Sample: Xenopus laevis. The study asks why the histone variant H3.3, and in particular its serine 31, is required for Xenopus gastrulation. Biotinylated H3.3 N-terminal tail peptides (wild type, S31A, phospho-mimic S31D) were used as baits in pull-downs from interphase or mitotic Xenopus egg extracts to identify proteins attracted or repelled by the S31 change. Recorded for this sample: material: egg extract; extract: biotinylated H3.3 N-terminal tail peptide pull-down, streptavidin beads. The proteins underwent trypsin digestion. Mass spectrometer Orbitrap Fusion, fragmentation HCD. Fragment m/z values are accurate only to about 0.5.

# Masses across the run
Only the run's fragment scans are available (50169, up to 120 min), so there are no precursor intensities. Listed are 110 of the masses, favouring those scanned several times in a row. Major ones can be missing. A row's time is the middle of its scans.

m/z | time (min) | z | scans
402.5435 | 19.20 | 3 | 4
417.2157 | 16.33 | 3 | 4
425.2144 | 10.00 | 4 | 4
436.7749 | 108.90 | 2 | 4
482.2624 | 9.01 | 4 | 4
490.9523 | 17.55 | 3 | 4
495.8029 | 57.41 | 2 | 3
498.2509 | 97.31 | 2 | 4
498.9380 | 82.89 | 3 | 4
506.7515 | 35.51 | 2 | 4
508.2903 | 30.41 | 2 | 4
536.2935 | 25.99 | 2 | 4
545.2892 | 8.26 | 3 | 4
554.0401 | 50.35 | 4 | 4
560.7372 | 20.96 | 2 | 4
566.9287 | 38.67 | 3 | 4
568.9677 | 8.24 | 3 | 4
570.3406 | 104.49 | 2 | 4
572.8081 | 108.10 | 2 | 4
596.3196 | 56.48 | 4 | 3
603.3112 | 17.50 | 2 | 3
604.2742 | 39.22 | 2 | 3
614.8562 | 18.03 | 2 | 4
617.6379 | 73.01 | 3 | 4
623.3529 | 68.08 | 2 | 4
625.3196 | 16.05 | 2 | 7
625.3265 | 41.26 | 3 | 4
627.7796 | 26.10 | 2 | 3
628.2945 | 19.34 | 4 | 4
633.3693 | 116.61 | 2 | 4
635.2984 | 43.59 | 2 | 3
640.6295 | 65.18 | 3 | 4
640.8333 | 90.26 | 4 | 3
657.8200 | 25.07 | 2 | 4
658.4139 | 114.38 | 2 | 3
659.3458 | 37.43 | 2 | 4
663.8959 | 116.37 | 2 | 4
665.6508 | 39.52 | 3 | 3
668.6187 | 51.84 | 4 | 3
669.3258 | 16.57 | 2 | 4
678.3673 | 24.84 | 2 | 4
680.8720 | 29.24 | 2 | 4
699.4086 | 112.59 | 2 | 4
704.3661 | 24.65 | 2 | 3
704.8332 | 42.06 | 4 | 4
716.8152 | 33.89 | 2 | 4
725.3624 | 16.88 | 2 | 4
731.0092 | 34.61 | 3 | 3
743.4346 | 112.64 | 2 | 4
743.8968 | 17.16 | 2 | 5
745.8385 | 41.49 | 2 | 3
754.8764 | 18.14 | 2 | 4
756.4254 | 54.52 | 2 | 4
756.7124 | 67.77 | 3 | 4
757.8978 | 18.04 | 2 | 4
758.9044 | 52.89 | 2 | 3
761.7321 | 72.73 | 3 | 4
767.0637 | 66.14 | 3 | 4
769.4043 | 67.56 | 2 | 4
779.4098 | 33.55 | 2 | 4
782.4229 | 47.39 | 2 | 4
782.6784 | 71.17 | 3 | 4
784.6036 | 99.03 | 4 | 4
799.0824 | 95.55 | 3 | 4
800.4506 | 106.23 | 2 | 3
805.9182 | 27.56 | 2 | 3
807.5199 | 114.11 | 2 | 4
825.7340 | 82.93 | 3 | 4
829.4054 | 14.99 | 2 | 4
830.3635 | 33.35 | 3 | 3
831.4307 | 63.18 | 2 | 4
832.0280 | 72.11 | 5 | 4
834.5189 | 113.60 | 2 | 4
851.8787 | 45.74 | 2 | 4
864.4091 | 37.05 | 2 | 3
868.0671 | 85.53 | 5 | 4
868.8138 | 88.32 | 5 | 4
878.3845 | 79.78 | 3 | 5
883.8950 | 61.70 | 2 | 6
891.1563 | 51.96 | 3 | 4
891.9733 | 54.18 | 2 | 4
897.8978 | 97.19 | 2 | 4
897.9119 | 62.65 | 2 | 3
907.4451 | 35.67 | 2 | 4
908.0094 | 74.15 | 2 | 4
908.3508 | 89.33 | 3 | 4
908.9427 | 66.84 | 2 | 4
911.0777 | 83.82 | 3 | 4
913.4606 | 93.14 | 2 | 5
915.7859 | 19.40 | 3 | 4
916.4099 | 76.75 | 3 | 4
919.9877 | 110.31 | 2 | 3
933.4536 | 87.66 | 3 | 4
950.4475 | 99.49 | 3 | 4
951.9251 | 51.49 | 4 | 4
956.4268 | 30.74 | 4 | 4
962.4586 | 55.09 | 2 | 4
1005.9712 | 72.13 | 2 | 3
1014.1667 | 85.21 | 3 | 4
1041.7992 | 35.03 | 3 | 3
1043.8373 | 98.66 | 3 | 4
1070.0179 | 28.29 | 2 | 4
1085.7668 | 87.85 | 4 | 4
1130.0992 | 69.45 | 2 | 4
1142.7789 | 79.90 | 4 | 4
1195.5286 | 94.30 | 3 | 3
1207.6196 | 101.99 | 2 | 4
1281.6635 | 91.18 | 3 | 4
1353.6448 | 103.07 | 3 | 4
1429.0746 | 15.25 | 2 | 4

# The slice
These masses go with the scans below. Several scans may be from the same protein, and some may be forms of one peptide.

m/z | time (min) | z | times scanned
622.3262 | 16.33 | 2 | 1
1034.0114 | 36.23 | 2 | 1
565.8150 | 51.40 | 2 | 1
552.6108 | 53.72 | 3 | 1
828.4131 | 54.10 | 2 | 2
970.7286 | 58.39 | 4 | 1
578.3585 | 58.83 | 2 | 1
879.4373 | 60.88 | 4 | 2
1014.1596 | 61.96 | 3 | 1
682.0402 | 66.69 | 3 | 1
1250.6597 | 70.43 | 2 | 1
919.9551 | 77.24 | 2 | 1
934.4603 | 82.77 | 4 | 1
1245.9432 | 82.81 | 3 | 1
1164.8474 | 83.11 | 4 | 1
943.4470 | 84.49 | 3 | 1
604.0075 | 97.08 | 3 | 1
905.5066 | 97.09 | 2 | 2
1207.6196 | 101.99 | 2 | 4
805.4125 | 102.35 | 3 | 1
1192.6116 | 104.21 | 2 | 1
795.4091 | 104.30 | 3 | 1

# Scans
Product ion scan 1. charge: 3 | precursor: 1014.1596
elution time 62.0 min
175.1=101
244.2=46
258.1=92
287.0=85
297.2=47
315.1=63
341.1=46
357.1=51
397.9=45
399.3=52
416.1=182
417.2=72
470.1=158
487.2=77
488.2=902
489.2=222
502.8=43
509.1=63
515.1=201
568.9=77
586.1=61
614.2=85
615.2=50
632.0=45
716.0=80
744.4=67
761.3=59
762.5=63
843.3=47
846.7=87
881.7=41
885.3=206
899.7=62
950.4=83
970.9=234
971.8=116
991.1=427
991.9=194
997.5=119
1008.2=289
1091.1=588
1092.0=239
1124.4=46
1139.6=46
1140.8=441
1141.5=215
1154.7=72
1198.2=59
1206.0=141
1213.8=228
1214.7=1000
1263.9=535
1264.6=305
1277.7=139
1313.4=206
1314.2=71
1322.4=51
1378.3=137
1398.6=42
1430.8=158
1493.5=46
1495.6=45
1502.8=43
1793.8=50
Call: TGQEVVFVAEPDNKNTYRFELDPSER
Reliability: 90%
Could also be: n/a
Peaks accounted for:
175.1	y1
258.1	b5++
287.0	b3
416.1	b4
417.2	b4 isotope
470.1	y4-H2O
487.2	a5
488.2	y4
489.2	y4 isotope
515.1	b5
614.2	b6
744.4	b7-NH3
761.3	b7
843.3	b8-NH3
885.3	y14++
991.1	y16++
1008.2	precursor-H2O+++
1091.1	y18++
1139.6	b11-H2O
1140.8	y19++
1213.8	y20++
1263.9	y21++
1313.4	y22++

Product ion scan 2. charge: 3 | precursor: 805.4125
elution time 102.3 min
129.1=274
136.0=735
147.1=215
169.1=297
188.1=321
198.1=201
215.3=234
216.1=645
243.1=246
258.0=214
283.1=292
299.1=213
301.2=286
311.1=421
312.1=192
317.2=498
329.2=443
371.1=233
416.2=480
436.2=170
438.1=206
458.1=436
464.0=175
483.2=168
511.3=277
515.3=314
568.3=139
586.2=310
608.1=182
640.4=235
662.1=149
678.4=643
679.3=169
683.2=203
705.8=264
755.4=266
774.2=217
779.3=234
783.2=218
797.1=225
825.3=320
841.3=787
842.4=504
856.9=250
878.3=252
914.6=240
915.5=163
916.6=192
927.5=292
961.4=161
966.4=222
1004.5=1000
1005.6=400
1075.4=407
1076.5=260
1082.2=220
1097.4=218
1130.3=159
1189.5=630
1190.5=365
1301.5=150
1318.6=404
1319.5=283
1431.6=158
Call: NTLEQPVSNLENAYYYVVGLK
Reliability: 99%
Could also be: n/a
Peaks accounted for:
129.1	y1-H2O
136.0	imm Y
147.1	y1
188.1	a2
216.1	b2
243.1	y2-NH3
258.0	y5++
299.1	y3-H2O
301.2	a3
311.1	b3-H2O
317.2	y3
329.2	b3
416.2	y4
458.1	b4
515.3	y5
586.2	b5
678.4	y6
679.3	y6 isotope
683.2	b6
705.8	b13++
841.3	y7
842.4	y7 isotope
966.4	b9-NH3
1004.5	y8
1005.6	y8 isotope
1075.4	y9
1076.5	y9 isotope
1189.5	y10
1190.5	y10 isotope
1318.6	y11
1319.5	y11 isotope
1431.6	y12

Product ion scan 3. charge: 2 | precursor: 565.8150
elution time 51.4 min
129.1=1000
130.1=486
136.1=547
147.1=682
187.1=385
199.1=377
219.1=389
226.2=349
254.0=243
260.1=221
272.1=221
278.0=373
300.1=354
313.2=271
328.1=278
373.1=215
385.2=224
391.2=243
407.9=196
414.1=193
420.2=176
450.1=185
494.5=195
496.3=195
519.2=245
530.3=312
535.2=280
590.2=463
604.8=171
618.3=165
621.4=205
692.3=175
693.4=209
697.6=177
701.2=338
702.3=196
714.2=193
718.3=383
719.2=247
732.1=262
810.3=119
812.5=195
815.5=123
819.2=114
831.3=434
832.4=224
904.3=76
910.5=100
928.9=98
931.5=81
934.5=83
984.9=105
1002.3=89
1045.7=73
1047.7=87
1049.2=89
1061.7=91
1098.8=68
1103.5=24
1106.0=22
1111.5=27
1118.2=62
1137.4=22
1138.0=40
Call: EGLLQAQLMK
Reliability: 95%
Could also be: n/a
Peaks accounted for:
129.1	y1-H2O
147.1	y1
187.1	b2
260.1	y2-H2O
272.1	a3
278.0	y2
300.1	b3
373.1	y3-H2O
385.2	a4
391.2	y3
519.2	y4
590.2	y5
718.3	y6
831.3	y7
832.4	y7 isotope

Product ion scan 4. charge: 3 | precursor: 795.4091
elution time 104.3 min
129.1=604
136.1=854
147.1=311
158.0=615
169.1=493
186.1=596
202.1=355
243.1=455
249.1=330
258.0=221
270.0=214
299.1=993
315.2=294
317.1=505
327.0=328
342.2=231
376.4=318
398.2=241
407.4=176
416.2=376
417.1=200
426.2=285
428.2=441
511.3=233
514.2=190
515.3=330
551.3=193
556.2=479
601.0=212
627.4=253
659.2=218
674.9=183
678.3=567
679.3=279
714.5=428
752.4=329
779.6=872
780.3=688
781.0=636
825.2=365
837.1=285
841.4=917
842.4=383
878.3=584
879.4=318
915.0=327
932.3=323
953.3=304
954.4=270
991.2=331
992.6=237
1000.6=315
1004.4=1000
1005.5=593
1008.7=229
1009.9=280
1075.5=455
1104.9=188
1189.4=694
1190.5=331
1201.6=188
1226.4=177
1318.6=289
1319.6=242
Call: NALEQPVSNLENAYYYVVGLK
Reliability: 99%
Could also be: n/a
Peaks accounted for:
129.1	y1-H2O
136.1	imm Y
147.1	y1
158.0	a2
186.1	b2
258.0	y5++
299.1	b3
317.1	y3
398.2	y4-H2O
416.2	y4
428.2	b4
515.3	y5
556.2	b5
678.3	y6
679.3	y6 isotope
752.4	b7
841.4	y7
842.4	y7 isotope
915.0	y16++
953.3	b9
1004.4	y8
1005.5	y8 isotope
1075.5	y9
1189.4	y10
1190.5	y10 isotope
1318.6	y11
1319.6	y11 isotope

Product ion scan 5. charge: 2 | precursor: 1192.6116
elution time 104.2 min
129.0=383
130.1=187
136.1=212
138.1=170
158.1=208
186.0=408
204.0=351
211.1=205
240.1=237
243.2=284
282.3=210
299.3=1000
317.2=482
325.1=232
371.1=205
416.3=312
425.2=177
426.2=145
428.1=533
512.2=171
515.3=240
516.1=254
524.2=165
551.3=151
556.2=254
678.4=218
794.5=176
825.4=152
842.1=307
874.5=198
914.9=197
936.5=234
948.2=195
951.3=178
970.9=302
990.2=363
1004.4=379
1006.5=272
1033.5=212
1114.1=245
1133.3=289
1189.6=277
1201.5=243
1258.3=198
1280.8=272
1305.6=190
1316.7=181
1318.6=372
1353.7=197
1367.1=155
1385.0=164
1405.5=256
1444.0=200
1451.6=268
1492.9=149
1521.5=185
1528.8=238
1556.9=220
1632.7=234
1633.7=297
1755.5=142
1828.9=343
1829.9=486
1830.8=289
The same neutral mass as scan 4, in a different charge state and at about the same time. The peaks in common include scan 4's y3, y4, y5, y6, y8, y10, y11 and y16++.
Call: NALEQPVSNLENAYYYVVGLK
Reliability: 99%
Could also be: n/a
Peaks accounted for:
129.0	y1-H2O
136.1	imm Y
158.1	a2
186.0	b2
299.3	b3 or y3-H2O
317.2	y3
416.3	y4
428.1	b4
515.3	y5
556.2	b5
678.4	y6
914.9	y16++
936.5	b9-NH3
1004.4	y8
1189.6	y10
1318.6	y11
1632.7	y14
1828.9	y16

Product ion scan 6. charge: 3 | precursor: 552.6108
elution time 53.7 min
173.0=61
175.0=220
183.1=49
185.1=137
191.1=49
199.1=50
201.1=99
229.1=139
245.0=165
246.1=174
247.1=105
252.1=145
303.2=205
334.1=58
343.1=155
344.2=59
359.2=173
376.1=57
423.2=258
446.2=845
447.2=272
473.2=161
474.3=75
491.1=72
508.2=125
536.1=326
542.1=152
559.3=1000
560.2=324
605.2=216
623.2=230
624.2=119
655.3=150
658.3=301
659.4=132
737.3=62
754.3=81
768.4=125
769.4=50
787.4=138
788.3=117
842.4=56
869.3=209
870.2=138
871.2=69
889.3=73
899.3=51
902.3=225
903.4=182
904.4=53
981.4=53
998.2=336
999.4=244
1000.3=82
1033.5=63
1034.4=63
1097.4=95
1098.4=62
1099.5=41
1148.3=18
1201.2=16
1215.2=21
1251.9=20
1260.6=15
Call: HNGNISMDEVISIAR
Reliability: 99%
Could also be: n/a
Peaks accounted for:
175.0	y1
229.1	y2-NH3
246.1	y2
252.1	b2
359.2	y3
423.2	b4
446.2	y4
447.2	y4 isotope
508.2	a5 or y9-H2O++
536.1	b5
559.3	y5
560.2	y5 isotope
605.2	b6-H2O
623.2	b6
624.2	b6 isotope
658.3	y6
659.4	y6 isotope
737.3	b7-NH3
754.3	b7
787.4	y7
869.3	b8
870.2	b8 isotope
902.3	y8
981.4	b9-NH3
998.2	b9
999.4	b9 isotope
1033.5	y9
1097.4	b10
1098.4	b10 isotope

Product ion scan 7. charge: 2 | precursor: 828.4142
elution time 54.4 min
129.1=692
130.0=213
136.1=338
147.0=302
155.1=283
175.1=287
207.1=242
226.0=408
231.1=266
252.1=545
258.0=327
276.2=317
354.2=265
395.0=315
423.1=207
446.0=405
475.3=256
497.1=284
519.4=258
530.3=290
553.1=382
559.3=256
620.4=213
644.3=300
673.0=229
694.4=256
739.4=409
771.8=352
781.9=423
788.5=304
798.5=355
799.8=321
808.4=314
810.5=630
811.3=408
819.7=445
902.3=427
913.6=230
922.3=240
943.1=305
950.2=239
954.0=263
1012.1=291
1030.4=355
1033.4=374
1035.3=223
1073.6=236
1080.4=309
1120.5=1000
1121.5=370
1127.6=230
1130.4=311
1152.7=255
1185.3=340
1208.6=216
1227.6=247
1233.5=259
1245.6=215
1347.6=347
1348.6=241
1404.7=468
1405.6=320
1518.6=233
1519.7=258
The same neutral mass as scan 6, at another charge. Shared peaks include that scan's b2, b4, y1, y5, y8 and y9.
Call: HNGNISMDEVISIAR
Reliability: 99%
Could also be: n/a
Peaks accounted for:
175.1	y1
252.1	b2
423.1	b4
559.3	y5
819.7	precursor-H2O++
902.3	y8
1033.4	y9
1080.4	b10-NH3
1120.5	y10
1121.5	y10 isotope
1233.5	y11
1347.6	y12
1348.6	y12 isotope
1404.7	y13
1405.6	y13 isotope
1518.6	y14
1519.7	y14 isotope

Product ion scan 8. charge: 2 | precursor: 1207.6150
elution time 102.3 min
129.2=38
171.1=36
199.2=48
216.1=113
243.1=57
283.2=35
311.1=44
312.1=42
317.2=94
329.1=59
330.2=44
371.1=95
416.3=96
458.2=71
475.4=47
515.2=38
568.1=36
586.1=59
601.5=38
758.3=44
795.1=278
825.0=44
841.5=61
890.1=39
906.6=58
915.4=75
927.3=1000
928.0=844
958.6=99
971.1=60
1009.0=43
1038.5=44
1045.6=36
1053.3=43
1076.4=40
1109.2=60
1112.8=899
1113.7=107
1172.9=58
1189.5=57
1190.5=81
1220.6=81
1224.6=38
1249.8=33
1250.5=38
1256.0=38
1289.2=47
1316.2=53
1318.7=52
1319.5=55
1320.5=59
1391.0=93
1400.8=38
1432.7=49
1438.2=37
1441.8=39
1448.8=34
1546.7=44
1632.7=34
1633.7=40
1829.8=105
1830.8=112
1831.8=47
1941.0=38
Same neutral mass as scan 2, at another charge and at about the same time. The peaks in common include scan 2's b2, b3, b4, y3, y4, y5, y10 and y11.
Call: NTLEQPVSNLENAYYYVVGLK
Reliability: 90%
Could also be: n/a
Peaks accounted for:
129.2	y1-H2O
199.2	b2-NH3
216.1	b2
243.1	y2-NH3
311.1	b3-H2O
317.2	y3
329.1	b3
416.3	y4
458.2	b4
515.2	y5
1189.5	y10
1318.7	y11
1632.7	y14
1633.7	y14 isotope

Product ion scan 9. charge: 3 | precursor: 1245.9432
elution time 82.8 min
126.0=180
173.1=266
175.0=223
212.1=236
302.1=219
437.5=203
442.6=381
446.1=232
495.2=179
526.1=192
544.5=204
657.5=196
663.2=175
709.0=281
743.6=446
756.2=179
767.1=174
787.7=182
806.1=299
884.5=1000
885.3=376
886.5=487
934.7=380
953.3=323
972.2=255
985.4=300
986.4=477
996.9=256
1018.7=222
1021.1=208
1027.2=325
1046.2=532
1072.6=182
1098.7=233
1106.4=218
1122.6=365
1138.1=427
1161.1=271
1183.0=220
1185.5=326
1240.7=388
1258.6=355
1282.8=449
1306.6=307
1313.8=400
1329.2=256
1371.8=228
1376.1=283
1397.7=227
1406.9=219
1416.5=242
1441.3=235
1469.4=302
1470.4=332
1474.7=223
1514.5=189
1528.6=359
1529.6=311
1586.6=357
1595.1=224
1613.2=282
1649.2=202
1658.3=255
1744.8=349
Call: GPFTTDSHQNFALSFQLTDVNTGASLTPHQTFVR via the M+1 peak
Reliability: 80%
Could also be: n/a
Peaks accounted for:
175.0	y1
302.1	b3
442.6	y7++
657.5	y12++
709.0	b13++
884.5	y7
885.3	y7 isotope
953.3	b9-H2O
985.4	y8
996.9	b18++
1098.7	y9
1161.1	b21++
1185.5	y10
1313.8	y12
1376.1	b26++
1397.7	y13-NH3
1416.5	b13
1474.7	b28++
1528.6	y14
1529.6	y14 isotope
1649.2	b31-NH3++ or b31-H2O++

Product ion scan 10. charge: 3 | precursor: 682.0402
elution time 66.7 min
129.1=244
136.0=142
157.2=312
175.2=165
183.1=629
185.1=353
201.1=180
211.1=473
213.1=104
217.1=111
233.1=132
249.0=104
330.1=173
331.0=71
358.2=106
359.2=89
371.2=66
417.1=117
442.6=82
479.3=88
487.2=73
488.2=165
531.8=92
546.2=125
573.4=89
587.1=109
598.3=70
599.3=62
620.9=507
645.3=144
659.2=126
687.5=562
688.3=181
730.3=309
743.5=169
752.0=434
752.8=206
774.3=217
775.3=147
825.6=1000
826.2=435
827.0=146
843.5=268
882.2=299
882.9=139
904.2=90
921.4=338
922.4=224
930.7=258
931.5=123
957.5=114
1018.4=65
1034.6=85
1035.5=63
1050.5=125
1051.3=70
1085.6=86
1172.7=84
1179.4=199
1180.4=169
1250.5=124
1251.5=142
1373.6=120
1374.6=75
Call: LAPLFEGGSSELLNKEIAR
Reliability: 99%
Could also be: n/a
Peaks accounted for:
157.2	a2
175.2	y1
185.1	b2
488.2	y4
587.1	y10++
598.3	y5-H2O
620.9	y17+++
659.2	y12++
687.5	y13++
730.3	y6
752.0	y14++
825.6	y15++
843.5	y7 or b16++
882.2	y16++
921.4	y17-H2O++
930.7	y17++
1085.6	y9
1172.7	y10
1373.6	y13
1374.6	y13 isotope

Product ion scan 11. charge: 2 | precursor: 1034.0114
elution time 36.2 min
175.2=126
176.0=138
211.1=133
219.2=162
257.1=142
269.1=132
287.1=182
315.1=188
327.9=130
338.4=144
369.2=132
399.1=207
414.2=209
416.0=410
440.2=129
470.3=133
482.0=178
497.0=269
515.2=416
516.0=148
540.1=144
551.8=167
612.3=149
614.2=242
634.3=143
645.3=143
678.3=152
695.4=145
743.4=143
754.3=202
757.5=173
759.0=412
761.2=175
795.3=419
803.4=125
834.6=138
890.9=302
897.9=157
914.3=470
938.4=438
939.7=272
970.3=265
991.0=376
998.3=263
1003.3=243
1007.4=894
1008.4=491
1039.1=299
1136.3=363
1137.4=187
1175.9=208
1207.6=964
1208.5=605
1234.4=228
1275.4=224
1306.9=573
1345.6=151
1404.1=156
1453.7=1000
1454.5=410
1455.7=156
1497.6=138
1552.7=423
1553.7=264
Compared with scan 1, this peptide measures about 973.45 Da lighter. The peaks in common include that scan's b3, b4, b5, b6, b7 and y1.
Call: TGQEVVFVAEPDNKNTYR
Reliability: 99%
Could also be: n/a
Peaks accounted for:
175.2	y1
269.1	b3-H2O
287.1	b3
399.1	b4-NH3
416.0	b4
515.2	b5
614.2	b6
743.4	b7-H2O
761.2	b7
795.3	y6
890.9	y15++
1007.4	y8
1008.4	y8 isotope
1136.3	y9
1137.4	y9 isotope
1207.6	y10
1208.5	y10 isotope
1453.7	y12
1497.6	b14-NH3
1552.7	y13
1553.7	y13 isotope

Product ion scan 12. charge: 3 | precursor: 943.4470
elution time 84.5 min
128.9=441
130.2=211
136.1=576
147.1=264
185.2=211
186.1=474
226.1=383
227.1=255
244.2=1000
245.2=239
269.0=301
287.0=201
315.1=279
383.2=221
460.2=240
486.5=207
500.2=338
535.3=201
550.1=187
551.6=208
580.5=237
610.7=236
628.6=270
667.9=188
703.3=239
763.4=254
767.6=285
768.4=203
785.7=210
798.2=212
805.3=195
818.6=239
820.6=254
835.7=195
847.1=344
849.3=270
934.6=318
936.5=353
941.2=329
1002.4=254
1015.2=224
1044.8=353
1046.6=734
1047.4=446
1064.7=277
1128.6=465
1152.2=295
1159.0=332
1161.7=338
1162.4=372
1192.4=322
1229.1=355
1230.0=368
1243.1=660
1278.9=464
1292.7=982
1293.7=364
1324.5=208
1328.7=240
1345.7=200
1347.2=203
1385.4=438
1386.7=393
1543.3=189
Call: QTHTGERPYSCSECGKCFLKQGQLK
Reliability: 35%
Could also be: n/a
Peaks accounted for:
136.1	imm Y
147.1	y1
934.6	b17++
1046.6	y9-H2O
1047.4	y9-H2O isotope
1064.7	y9 or b19++
1128.6	b20++
1192.4	b21++ or y10

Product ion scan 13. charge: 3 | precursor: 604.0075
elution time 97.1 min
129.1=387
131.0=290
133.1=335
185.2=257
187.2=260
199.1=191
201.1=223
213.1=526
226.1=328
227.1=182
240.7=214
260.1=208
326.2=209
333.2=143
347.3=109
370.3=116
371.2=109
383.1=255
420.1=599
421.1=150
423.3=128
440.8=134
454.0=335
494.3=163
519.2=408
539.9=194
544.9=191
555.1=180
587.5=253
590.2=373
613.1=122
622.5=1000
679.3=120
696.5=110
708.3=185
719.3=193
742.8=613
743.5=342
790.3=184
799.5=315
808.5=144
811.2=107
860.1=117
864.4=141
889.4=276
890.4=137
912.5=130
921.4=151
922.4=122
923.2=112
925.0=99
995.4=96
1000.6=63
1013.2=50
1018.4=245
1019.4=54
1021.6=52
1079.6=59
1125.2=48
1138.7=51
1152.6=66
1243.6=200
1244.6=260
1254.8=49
Call: [+42.0106]-AVIGALPKEVAEAVSASR
Reliability: 99%
Could also be: n/a
Peaks accounted for:
213.1	b2
260.1	y5++
326.2	b3
333.2	y3
383.1	b4 or y11+++
420.1	y4
421.1	y4 isotope
519.2	y5
590.2	y6
622.5	y12++
679.3	y13++
719.3	y7
742.8	y15++
790.3	y8
799.5	y16++
889.4	y9
890.4	y9 isotope
921.4	b9
1018.4	y10
1019.4	y10 isotope
1243.6	y12

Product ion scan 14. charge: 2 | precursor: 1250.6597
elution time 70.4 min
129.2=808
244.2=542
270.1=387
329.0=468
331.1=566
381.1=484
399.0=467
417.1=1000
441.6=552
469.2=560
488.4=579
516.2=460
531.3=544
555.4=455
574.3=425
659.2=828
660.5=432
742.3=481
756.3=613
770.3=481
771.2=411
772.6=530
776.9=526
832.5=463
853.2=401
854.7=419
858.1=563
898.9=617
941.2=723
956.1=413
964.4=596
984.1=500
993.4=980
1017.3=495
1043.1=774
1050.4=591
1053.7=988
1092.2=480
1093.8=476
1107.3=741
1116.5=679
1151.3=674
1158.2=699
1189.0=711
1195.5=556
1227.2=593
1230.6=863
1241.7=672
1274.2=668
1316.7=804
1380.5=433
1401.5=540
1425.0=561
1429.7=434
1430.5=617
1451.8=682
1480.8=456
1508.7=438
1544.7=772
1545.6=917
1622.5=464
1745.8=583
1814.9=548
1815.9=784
Call: VSTEVGIGNVDLSIVDKDQSISPK
Reliability: 99%
Could also be: n/a
Peaks accounted for:
244.2	y2
270.1	b3-H2O
331.1	y3
417.1	b4
516.2	b5
531.3	y5
659.2	y6
964.4	y18++
1017.3	y9
1116.5	y10
1241.7	precursor-H2O++
1316.7	y12
1429.7	y13
1544.7	y14
1545.6	y14 isotope
1814.9	y17

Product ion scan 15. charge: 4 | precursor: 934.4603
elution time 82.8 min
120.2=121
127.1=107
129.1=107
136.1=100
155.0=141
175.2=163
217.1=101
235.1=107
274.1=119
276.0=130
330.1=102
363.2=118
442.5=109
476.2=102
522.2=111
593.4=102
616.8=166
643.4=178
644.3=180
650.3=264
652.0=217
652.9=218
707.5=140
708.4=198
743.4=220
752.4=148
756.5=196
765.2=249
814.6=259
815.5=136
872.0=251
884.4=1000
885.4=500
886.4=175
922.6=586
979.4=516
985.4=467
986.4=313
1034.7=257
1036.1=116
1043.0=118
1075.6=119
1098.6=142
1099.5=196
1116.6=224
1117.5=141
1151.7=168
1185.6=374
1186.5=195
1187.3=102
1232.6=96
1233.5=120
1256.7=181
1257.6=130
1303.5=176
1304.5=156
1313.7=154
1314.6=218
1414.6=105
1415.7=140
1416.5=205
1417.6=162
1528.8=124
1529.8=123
Call: GPFTTDSHQNFALSFQLTDVNTGASLTPHQTFVR
Reliability: 99%
Could also be: n/a
Peaks accounted for:
127.1	a2
155.0	b2
175.2	y1
274.1	y2 or a3
476.2	a5
522.2	y4
593.4	y10++
616.8	b11++
650.3	y5
752.4	b14++
814.6	y15++
872.0	y16++
884.4	y7
885.4	y7 isotope
922.6	y17++
979.4	y18++
985.4	y8
986.4	y8 isotope
1043.0	y19++
1098.6	y9
1116.6	y20++
1185.6	y10
1186.5	y10 isotope
1232.6	b11
1256.7	y11
1257.6	y11 isotope
1303.5	b12
1304.5	b12 isotope
1313.7	y12
1414.6	y13
1416.5	b13
1417.6	b13 isotope
1528.8	y14
1529.8	y14 isotope

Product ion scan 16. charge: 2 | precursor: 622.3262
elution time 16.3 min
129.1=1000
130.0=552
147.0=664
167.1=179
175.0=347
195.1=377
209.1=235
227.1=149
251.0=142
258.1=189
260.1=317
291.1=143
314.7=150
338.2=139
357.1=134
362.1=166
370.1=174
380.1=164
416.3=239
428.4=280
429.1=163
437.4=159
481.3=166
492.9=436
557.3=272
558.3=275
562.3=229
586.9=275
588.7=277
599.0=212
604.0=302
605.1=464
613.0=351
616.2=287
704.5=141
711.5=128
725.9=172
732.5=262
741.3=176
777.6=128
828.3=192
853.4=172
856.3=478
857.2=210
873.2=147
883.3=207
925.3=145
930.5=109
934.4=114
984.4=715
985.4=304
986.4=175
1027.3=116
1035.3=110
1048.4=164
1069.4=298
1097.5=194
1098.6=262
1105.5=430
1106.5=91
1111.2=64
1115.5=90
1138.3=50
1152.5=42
Call: MQRPDIDQLK
Reliability: 98%
Could also be: n/a
Peaks accounted for:
129.1	y1-H2O
147.0	y1
260.1	y2
314.7	b5++
370.1	y3-H2O
492.9	y8++ or b8++
613.0	precursor-H2O++
616.2	y5
741.3	b6
828.3	y7
856.3	b7
857.2	b7 isotope
984.4	y8 or b8
1069.4	a9
1097.5	b9

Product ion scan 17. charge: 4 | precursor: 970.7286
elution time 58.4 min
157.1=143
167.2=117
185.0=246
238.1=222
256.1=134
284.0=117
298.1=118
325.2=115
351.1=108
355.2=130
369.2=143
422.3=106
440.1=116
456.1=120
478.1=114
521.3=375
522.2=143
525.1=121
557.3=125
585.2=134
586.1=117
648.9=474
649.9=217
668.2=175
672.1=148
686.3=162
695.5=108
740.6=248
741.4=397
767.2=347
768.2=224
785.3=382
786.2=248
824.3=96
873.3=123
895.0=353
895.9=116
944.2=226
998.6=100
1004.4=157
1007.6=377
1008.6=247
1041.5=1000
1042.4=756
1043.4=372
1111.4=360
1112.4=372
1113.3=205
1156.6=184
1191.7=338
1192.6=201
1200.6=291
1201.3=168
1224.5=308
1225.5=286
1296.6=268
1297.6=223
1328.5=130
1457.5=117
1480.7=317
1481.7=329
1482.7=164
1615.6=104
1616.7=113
Call: PGEATETVPAAEQELHQPQVESAPSPSAPAEGAVVAEAK
Reliability: 90%
Could also be: n/a
Peaks accounted for:
256.1	a3
284.0	b3
355.2	b4
456.1	b5
521.3	y11++
585.2	b6
648.9	y14++
668.2	b7-H2O
686.3	b7
767.2	b8-H2O
768.2	b8-H2O isotope
785.3	b8
786.2	b8 isotope
824.3	y25+++
873.3	y9
895.0	b17++
1007.6	b19++
1041.5	y11
1042.4	y11 isotope
1112.4	y12 or b21-H2O++
1191.7	b23-H2O++
1200.6	b23++
1296.6	y14
1297.6	y14 isotope
1480.7	y16
1481.7	y16 isotope

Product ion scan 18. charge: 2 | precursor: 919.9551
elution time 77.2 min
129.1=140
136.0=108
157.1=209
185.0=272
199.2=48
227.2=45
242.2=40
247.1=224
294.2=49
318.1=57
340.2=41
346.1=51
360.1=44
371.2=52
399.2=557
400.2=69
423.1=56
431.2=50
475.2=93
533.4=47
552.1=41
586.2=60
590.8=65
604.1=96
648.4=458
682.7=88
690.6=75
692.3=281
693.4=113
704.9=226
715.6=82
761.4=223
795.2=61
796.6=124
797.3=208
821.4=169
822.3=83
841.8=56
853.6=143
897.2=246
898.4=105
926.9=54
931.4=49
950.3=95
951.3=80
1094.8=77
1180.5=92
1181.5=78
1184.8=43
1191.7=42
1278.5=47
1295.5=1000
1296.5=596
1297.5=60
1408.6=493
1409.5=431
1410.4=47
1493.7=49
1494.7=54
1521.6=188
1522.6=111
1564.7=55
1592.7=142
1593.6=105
Call: RIEPPVEEDDDIIALD
Reliability: 99%
Could also be: n/a
Peaks accounted for:
129.1	a1
242.2	a2
247.1	y2
318.1	y3
371.2	a3
399.2	b3
400.2	b3 isotope
431.2	y4
590.8	b10++
648.4	b11++
692.3	b6
693.4	b6 isotope
704.9	b12++
761.4	b13++
797.3	b14++
821.4	b7
822.3	b7 isotope
853.6	b15++
950.3	b8
1180.5	b10
1181.5	b10 isotope
1278.5	b11-NH3
1295.5	b11
1296.5	b11 isotope
1408.6	b12
1409.5	b12 isotope
1493.7	a13
1521.6	b13
1522.6	b13 isotope
1564.7	a14
1592.7	b14
1593.6	b14 isotope

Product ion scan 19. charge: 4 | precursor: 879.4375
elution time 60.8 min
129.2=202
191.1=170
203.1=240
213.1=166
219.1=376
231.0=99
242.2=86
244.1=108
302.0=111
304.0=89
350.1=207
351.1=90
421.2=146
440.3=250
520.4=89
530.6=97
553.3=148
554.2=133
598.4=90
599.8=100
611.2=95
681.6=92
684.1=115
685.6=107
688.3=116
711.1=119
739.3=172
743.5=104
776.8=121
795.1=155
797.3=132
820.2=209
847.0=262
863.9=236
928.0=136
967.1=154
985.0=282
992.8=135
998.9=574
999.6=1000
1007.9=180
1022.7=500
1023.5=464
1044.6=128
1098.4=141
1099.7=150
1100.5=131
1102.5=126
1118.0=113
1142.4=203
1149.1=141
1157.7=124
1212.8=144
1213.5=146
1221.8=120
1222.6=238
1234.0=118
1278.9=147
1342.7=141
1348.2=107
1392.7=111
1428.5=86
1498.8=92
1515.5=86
Call: FAMVAPDVQIEDGKGTILISSEAGETDANNHRK via the M+1 peak
Reliability: 80%
Could also be: n/a
Peaks accounted for:
191.1	a2
219.1	b2
350.1	b3
421.2	a4
440.3	y3
739.3	y6
928.0	y17++
998.9	y28+++
999.6	b19++
1022.7	y29+++
1099.7	y21++
1221.8	y23++
1428.5	y13
1515.5	y14

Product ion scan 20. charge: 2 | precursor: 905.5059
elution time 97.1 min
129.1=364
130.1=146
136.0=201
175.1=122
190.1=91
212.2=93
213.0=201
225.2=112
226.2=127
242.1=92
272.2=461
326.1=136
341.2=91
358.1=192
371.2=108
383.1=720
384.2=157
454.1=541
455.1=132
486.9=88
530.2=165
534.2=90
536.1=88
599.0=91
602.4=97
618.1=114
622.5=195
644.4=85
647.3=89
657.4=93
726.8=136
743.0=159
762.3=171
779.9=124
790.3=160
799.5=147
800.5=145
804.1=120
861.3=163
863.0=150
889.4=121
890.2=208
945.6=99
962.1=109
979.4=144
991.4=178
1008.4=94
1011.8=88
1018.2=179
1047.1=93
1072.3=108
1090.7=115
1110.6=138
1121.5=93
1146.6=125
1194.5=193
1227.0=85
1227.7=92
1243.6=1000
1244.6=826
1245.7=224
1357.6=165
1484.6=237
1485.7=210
The same neutral mass as scan 13, in a different charge state and at about the same time. Shared peaks include that scan's b2, b3, y8, y9, y12, y12++, y15++ and y16++.
Call: [+42.0106]-AVIGALPKEVAEAVSASR
Reliability: 99%
Could also be: n/a
Peaks accounted for:
175.1	y1
213.0	b2
326.1	b3
383.1	b4
384.2	b4 isotope
454.1	b5
455.1	b5 isotope
622.5	y12++
743.0	y15++
790.3	y8
799.5	y16++
889.4	y9
1146.6	y11
1243.6	y12
1244.6	y12 isotope
1484.6	y15
1485.7	y15 isotope

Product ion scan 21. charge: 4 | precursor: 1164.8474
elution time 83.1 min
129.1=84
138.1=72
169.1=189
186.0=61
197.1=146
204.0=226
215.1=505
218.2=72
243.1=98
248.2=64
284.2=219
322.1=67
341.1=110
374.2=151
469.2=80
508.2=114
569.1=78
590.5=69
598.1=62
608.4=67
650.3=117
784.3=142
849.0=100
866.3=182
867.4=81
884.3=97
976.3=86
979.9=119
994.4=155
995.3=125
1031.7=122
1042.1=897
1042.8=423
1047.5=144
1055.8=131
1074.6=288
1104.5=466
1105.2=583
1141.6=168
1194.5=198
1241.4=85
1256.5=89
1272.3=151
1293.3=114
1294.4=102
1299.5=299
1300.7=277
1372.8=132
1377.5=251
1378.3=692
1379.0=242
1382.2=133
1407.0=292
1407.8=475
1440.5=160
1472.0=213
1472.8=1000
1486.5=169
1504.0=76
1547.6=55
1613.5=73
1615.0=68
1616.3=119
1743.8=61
Call: no peptide assigned

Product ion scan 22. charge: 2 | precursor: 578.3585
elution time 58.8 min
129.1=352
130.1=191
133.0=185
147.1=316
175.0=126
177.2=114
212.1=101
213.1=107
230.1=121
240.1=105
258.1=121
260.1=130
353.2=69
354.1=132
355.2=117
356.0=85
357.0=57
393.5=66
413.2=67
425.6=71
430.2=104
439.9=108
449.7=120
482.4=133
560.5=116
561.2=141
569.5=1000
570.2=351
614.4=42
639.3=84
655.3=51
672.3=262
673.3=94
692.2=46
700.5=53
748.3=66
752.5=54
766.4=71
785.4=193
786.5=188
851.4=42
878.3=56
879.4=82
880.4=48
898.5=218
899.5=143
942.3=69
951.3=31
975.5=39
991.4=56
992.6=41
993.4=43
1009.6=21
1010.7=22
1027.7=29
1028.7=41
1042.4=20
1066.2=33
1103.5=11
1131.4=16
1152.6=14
Call: QKIIDAQVIK
Reliability: 90%
Could also be: n/a
Peaks accounted for:
129.1	y1-H2O
147.1	y1
240.1	b2-NH3
260.1	y2
353.2	b3-NH3
569.5	precursor-H2O++
570.2	precursor-NH3++
655.3	y6-H2O
878.3	b8-H2O
879.4	b8-NH3
880.4	b8-NH3 isotope
991.4	b9-H2O
1010.7	y9-NH3
1027.7	y9

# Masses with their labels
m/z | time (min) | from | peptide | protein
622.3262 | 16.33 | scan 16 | MQRPDIDQLK | lsm14a-a
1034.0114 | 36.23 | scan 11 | TGQEVVFVAEPDNKNTYR | rpn2.S
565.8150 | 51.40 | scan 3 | EGLLQAQLMK | farsa-a
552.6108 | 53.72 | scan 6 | HNGNISMDEVISIAR | Large ribosomal subunit protein uL11 (A0A974H791)
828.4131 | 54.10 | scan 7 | HNGNISMDEVISIAR | Large ribosomal subunit protein uL11 (A0A974H791)
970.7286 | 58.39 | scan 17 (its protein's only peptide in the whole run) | PGEATETVPAAEQELHQPQVESAPSPSAPAEGAVVAEAK | naca.S (rests on one peptide)
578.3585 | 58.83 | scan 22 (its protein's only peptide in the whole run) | QKIIDAQVIK | dab2ip.L (rests on one peptide)
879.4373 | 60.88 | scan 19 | FAMVAPDVQIEDGKGTILISSEAGETDANNHRK via the M+1 peak (uncertain) | uba2-a (or a close relative), if the peptide is right
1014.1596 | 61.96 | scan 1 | TGQEVVFVAEPDNKNTYRFELDPSER | rpn2.S
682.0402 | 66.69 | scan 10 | LAPLFEGGSSELLNKEIAR | Leucine zipper transcription factor-like protein 1 (A0A974HFM3)
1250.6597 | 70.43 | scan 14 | VSTEVGIGNVDLSIVDKDQSISPK | rpn2.S
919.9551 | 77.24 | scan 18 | RIEPPVEEDDDIIALD | uba2-a (or a close relative)
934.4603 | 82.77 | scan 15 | GPFTTDSHQNFALSFQLTDVNTGASLTPHQTFVR | rpn2.S
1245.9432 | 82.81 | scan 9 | GPFTTDSHQNFALSFQLTDVNTGASLTPHQTFVR via the M+1 peak (uncertain) | rpn2.S, if the peptide is right
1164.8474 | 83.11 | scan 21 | unknown | -
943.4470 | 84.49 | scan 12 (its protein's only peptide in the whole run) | QTHTGERPYSCSECGKCFLKQGQLK (only a guess) | Uncharacterized protein LOC108704256 (A0A8J1LZ40), if the peptide is right (rests on one peptide)
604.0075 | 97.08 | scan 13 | [+42.0106]-AVIGALPKEVAEAVSASR | uba2-a (or a close relative)
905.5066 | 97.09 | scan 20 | [+42.0106]-AVIGALPKEVAEAVSASR | uba2-a (or a close relative)
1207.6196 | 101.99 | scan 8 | NTLEQPVSNLENAYYYVVGLK | a variant or close relative of rpn2.S
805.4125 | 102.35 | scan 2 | NTLEQPVSNLENAYYYVVGLK | a variant or close relative of rpn2.S
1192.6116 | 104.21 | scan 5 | NALEQPVSNLENAYYYVVGLK | rpn2.S
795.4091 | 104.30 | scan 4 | NALEQPVSNLENAYYYVVGLK | rpn2.S

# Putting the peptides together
- Scans 1, 2, 4, 5, 8, 11, 14 and 15: 6 peptides of Dolichyl-diphosphooligosaccharide--protein glycosyltransferase subunit 2 (rpn2.S, A0A8J0TXB6) or of its close relatives. Scan 9 may belong here too.
- Scans 13, 18 and 20: 2 peptides of SUMO-activating enzyme subunit 2-A (uba2-a, Q642Q1). These scans cover residues 2-19 and 626-641 of its 641 residues. Each could also come from a close relative. Scan 19 may belong here too.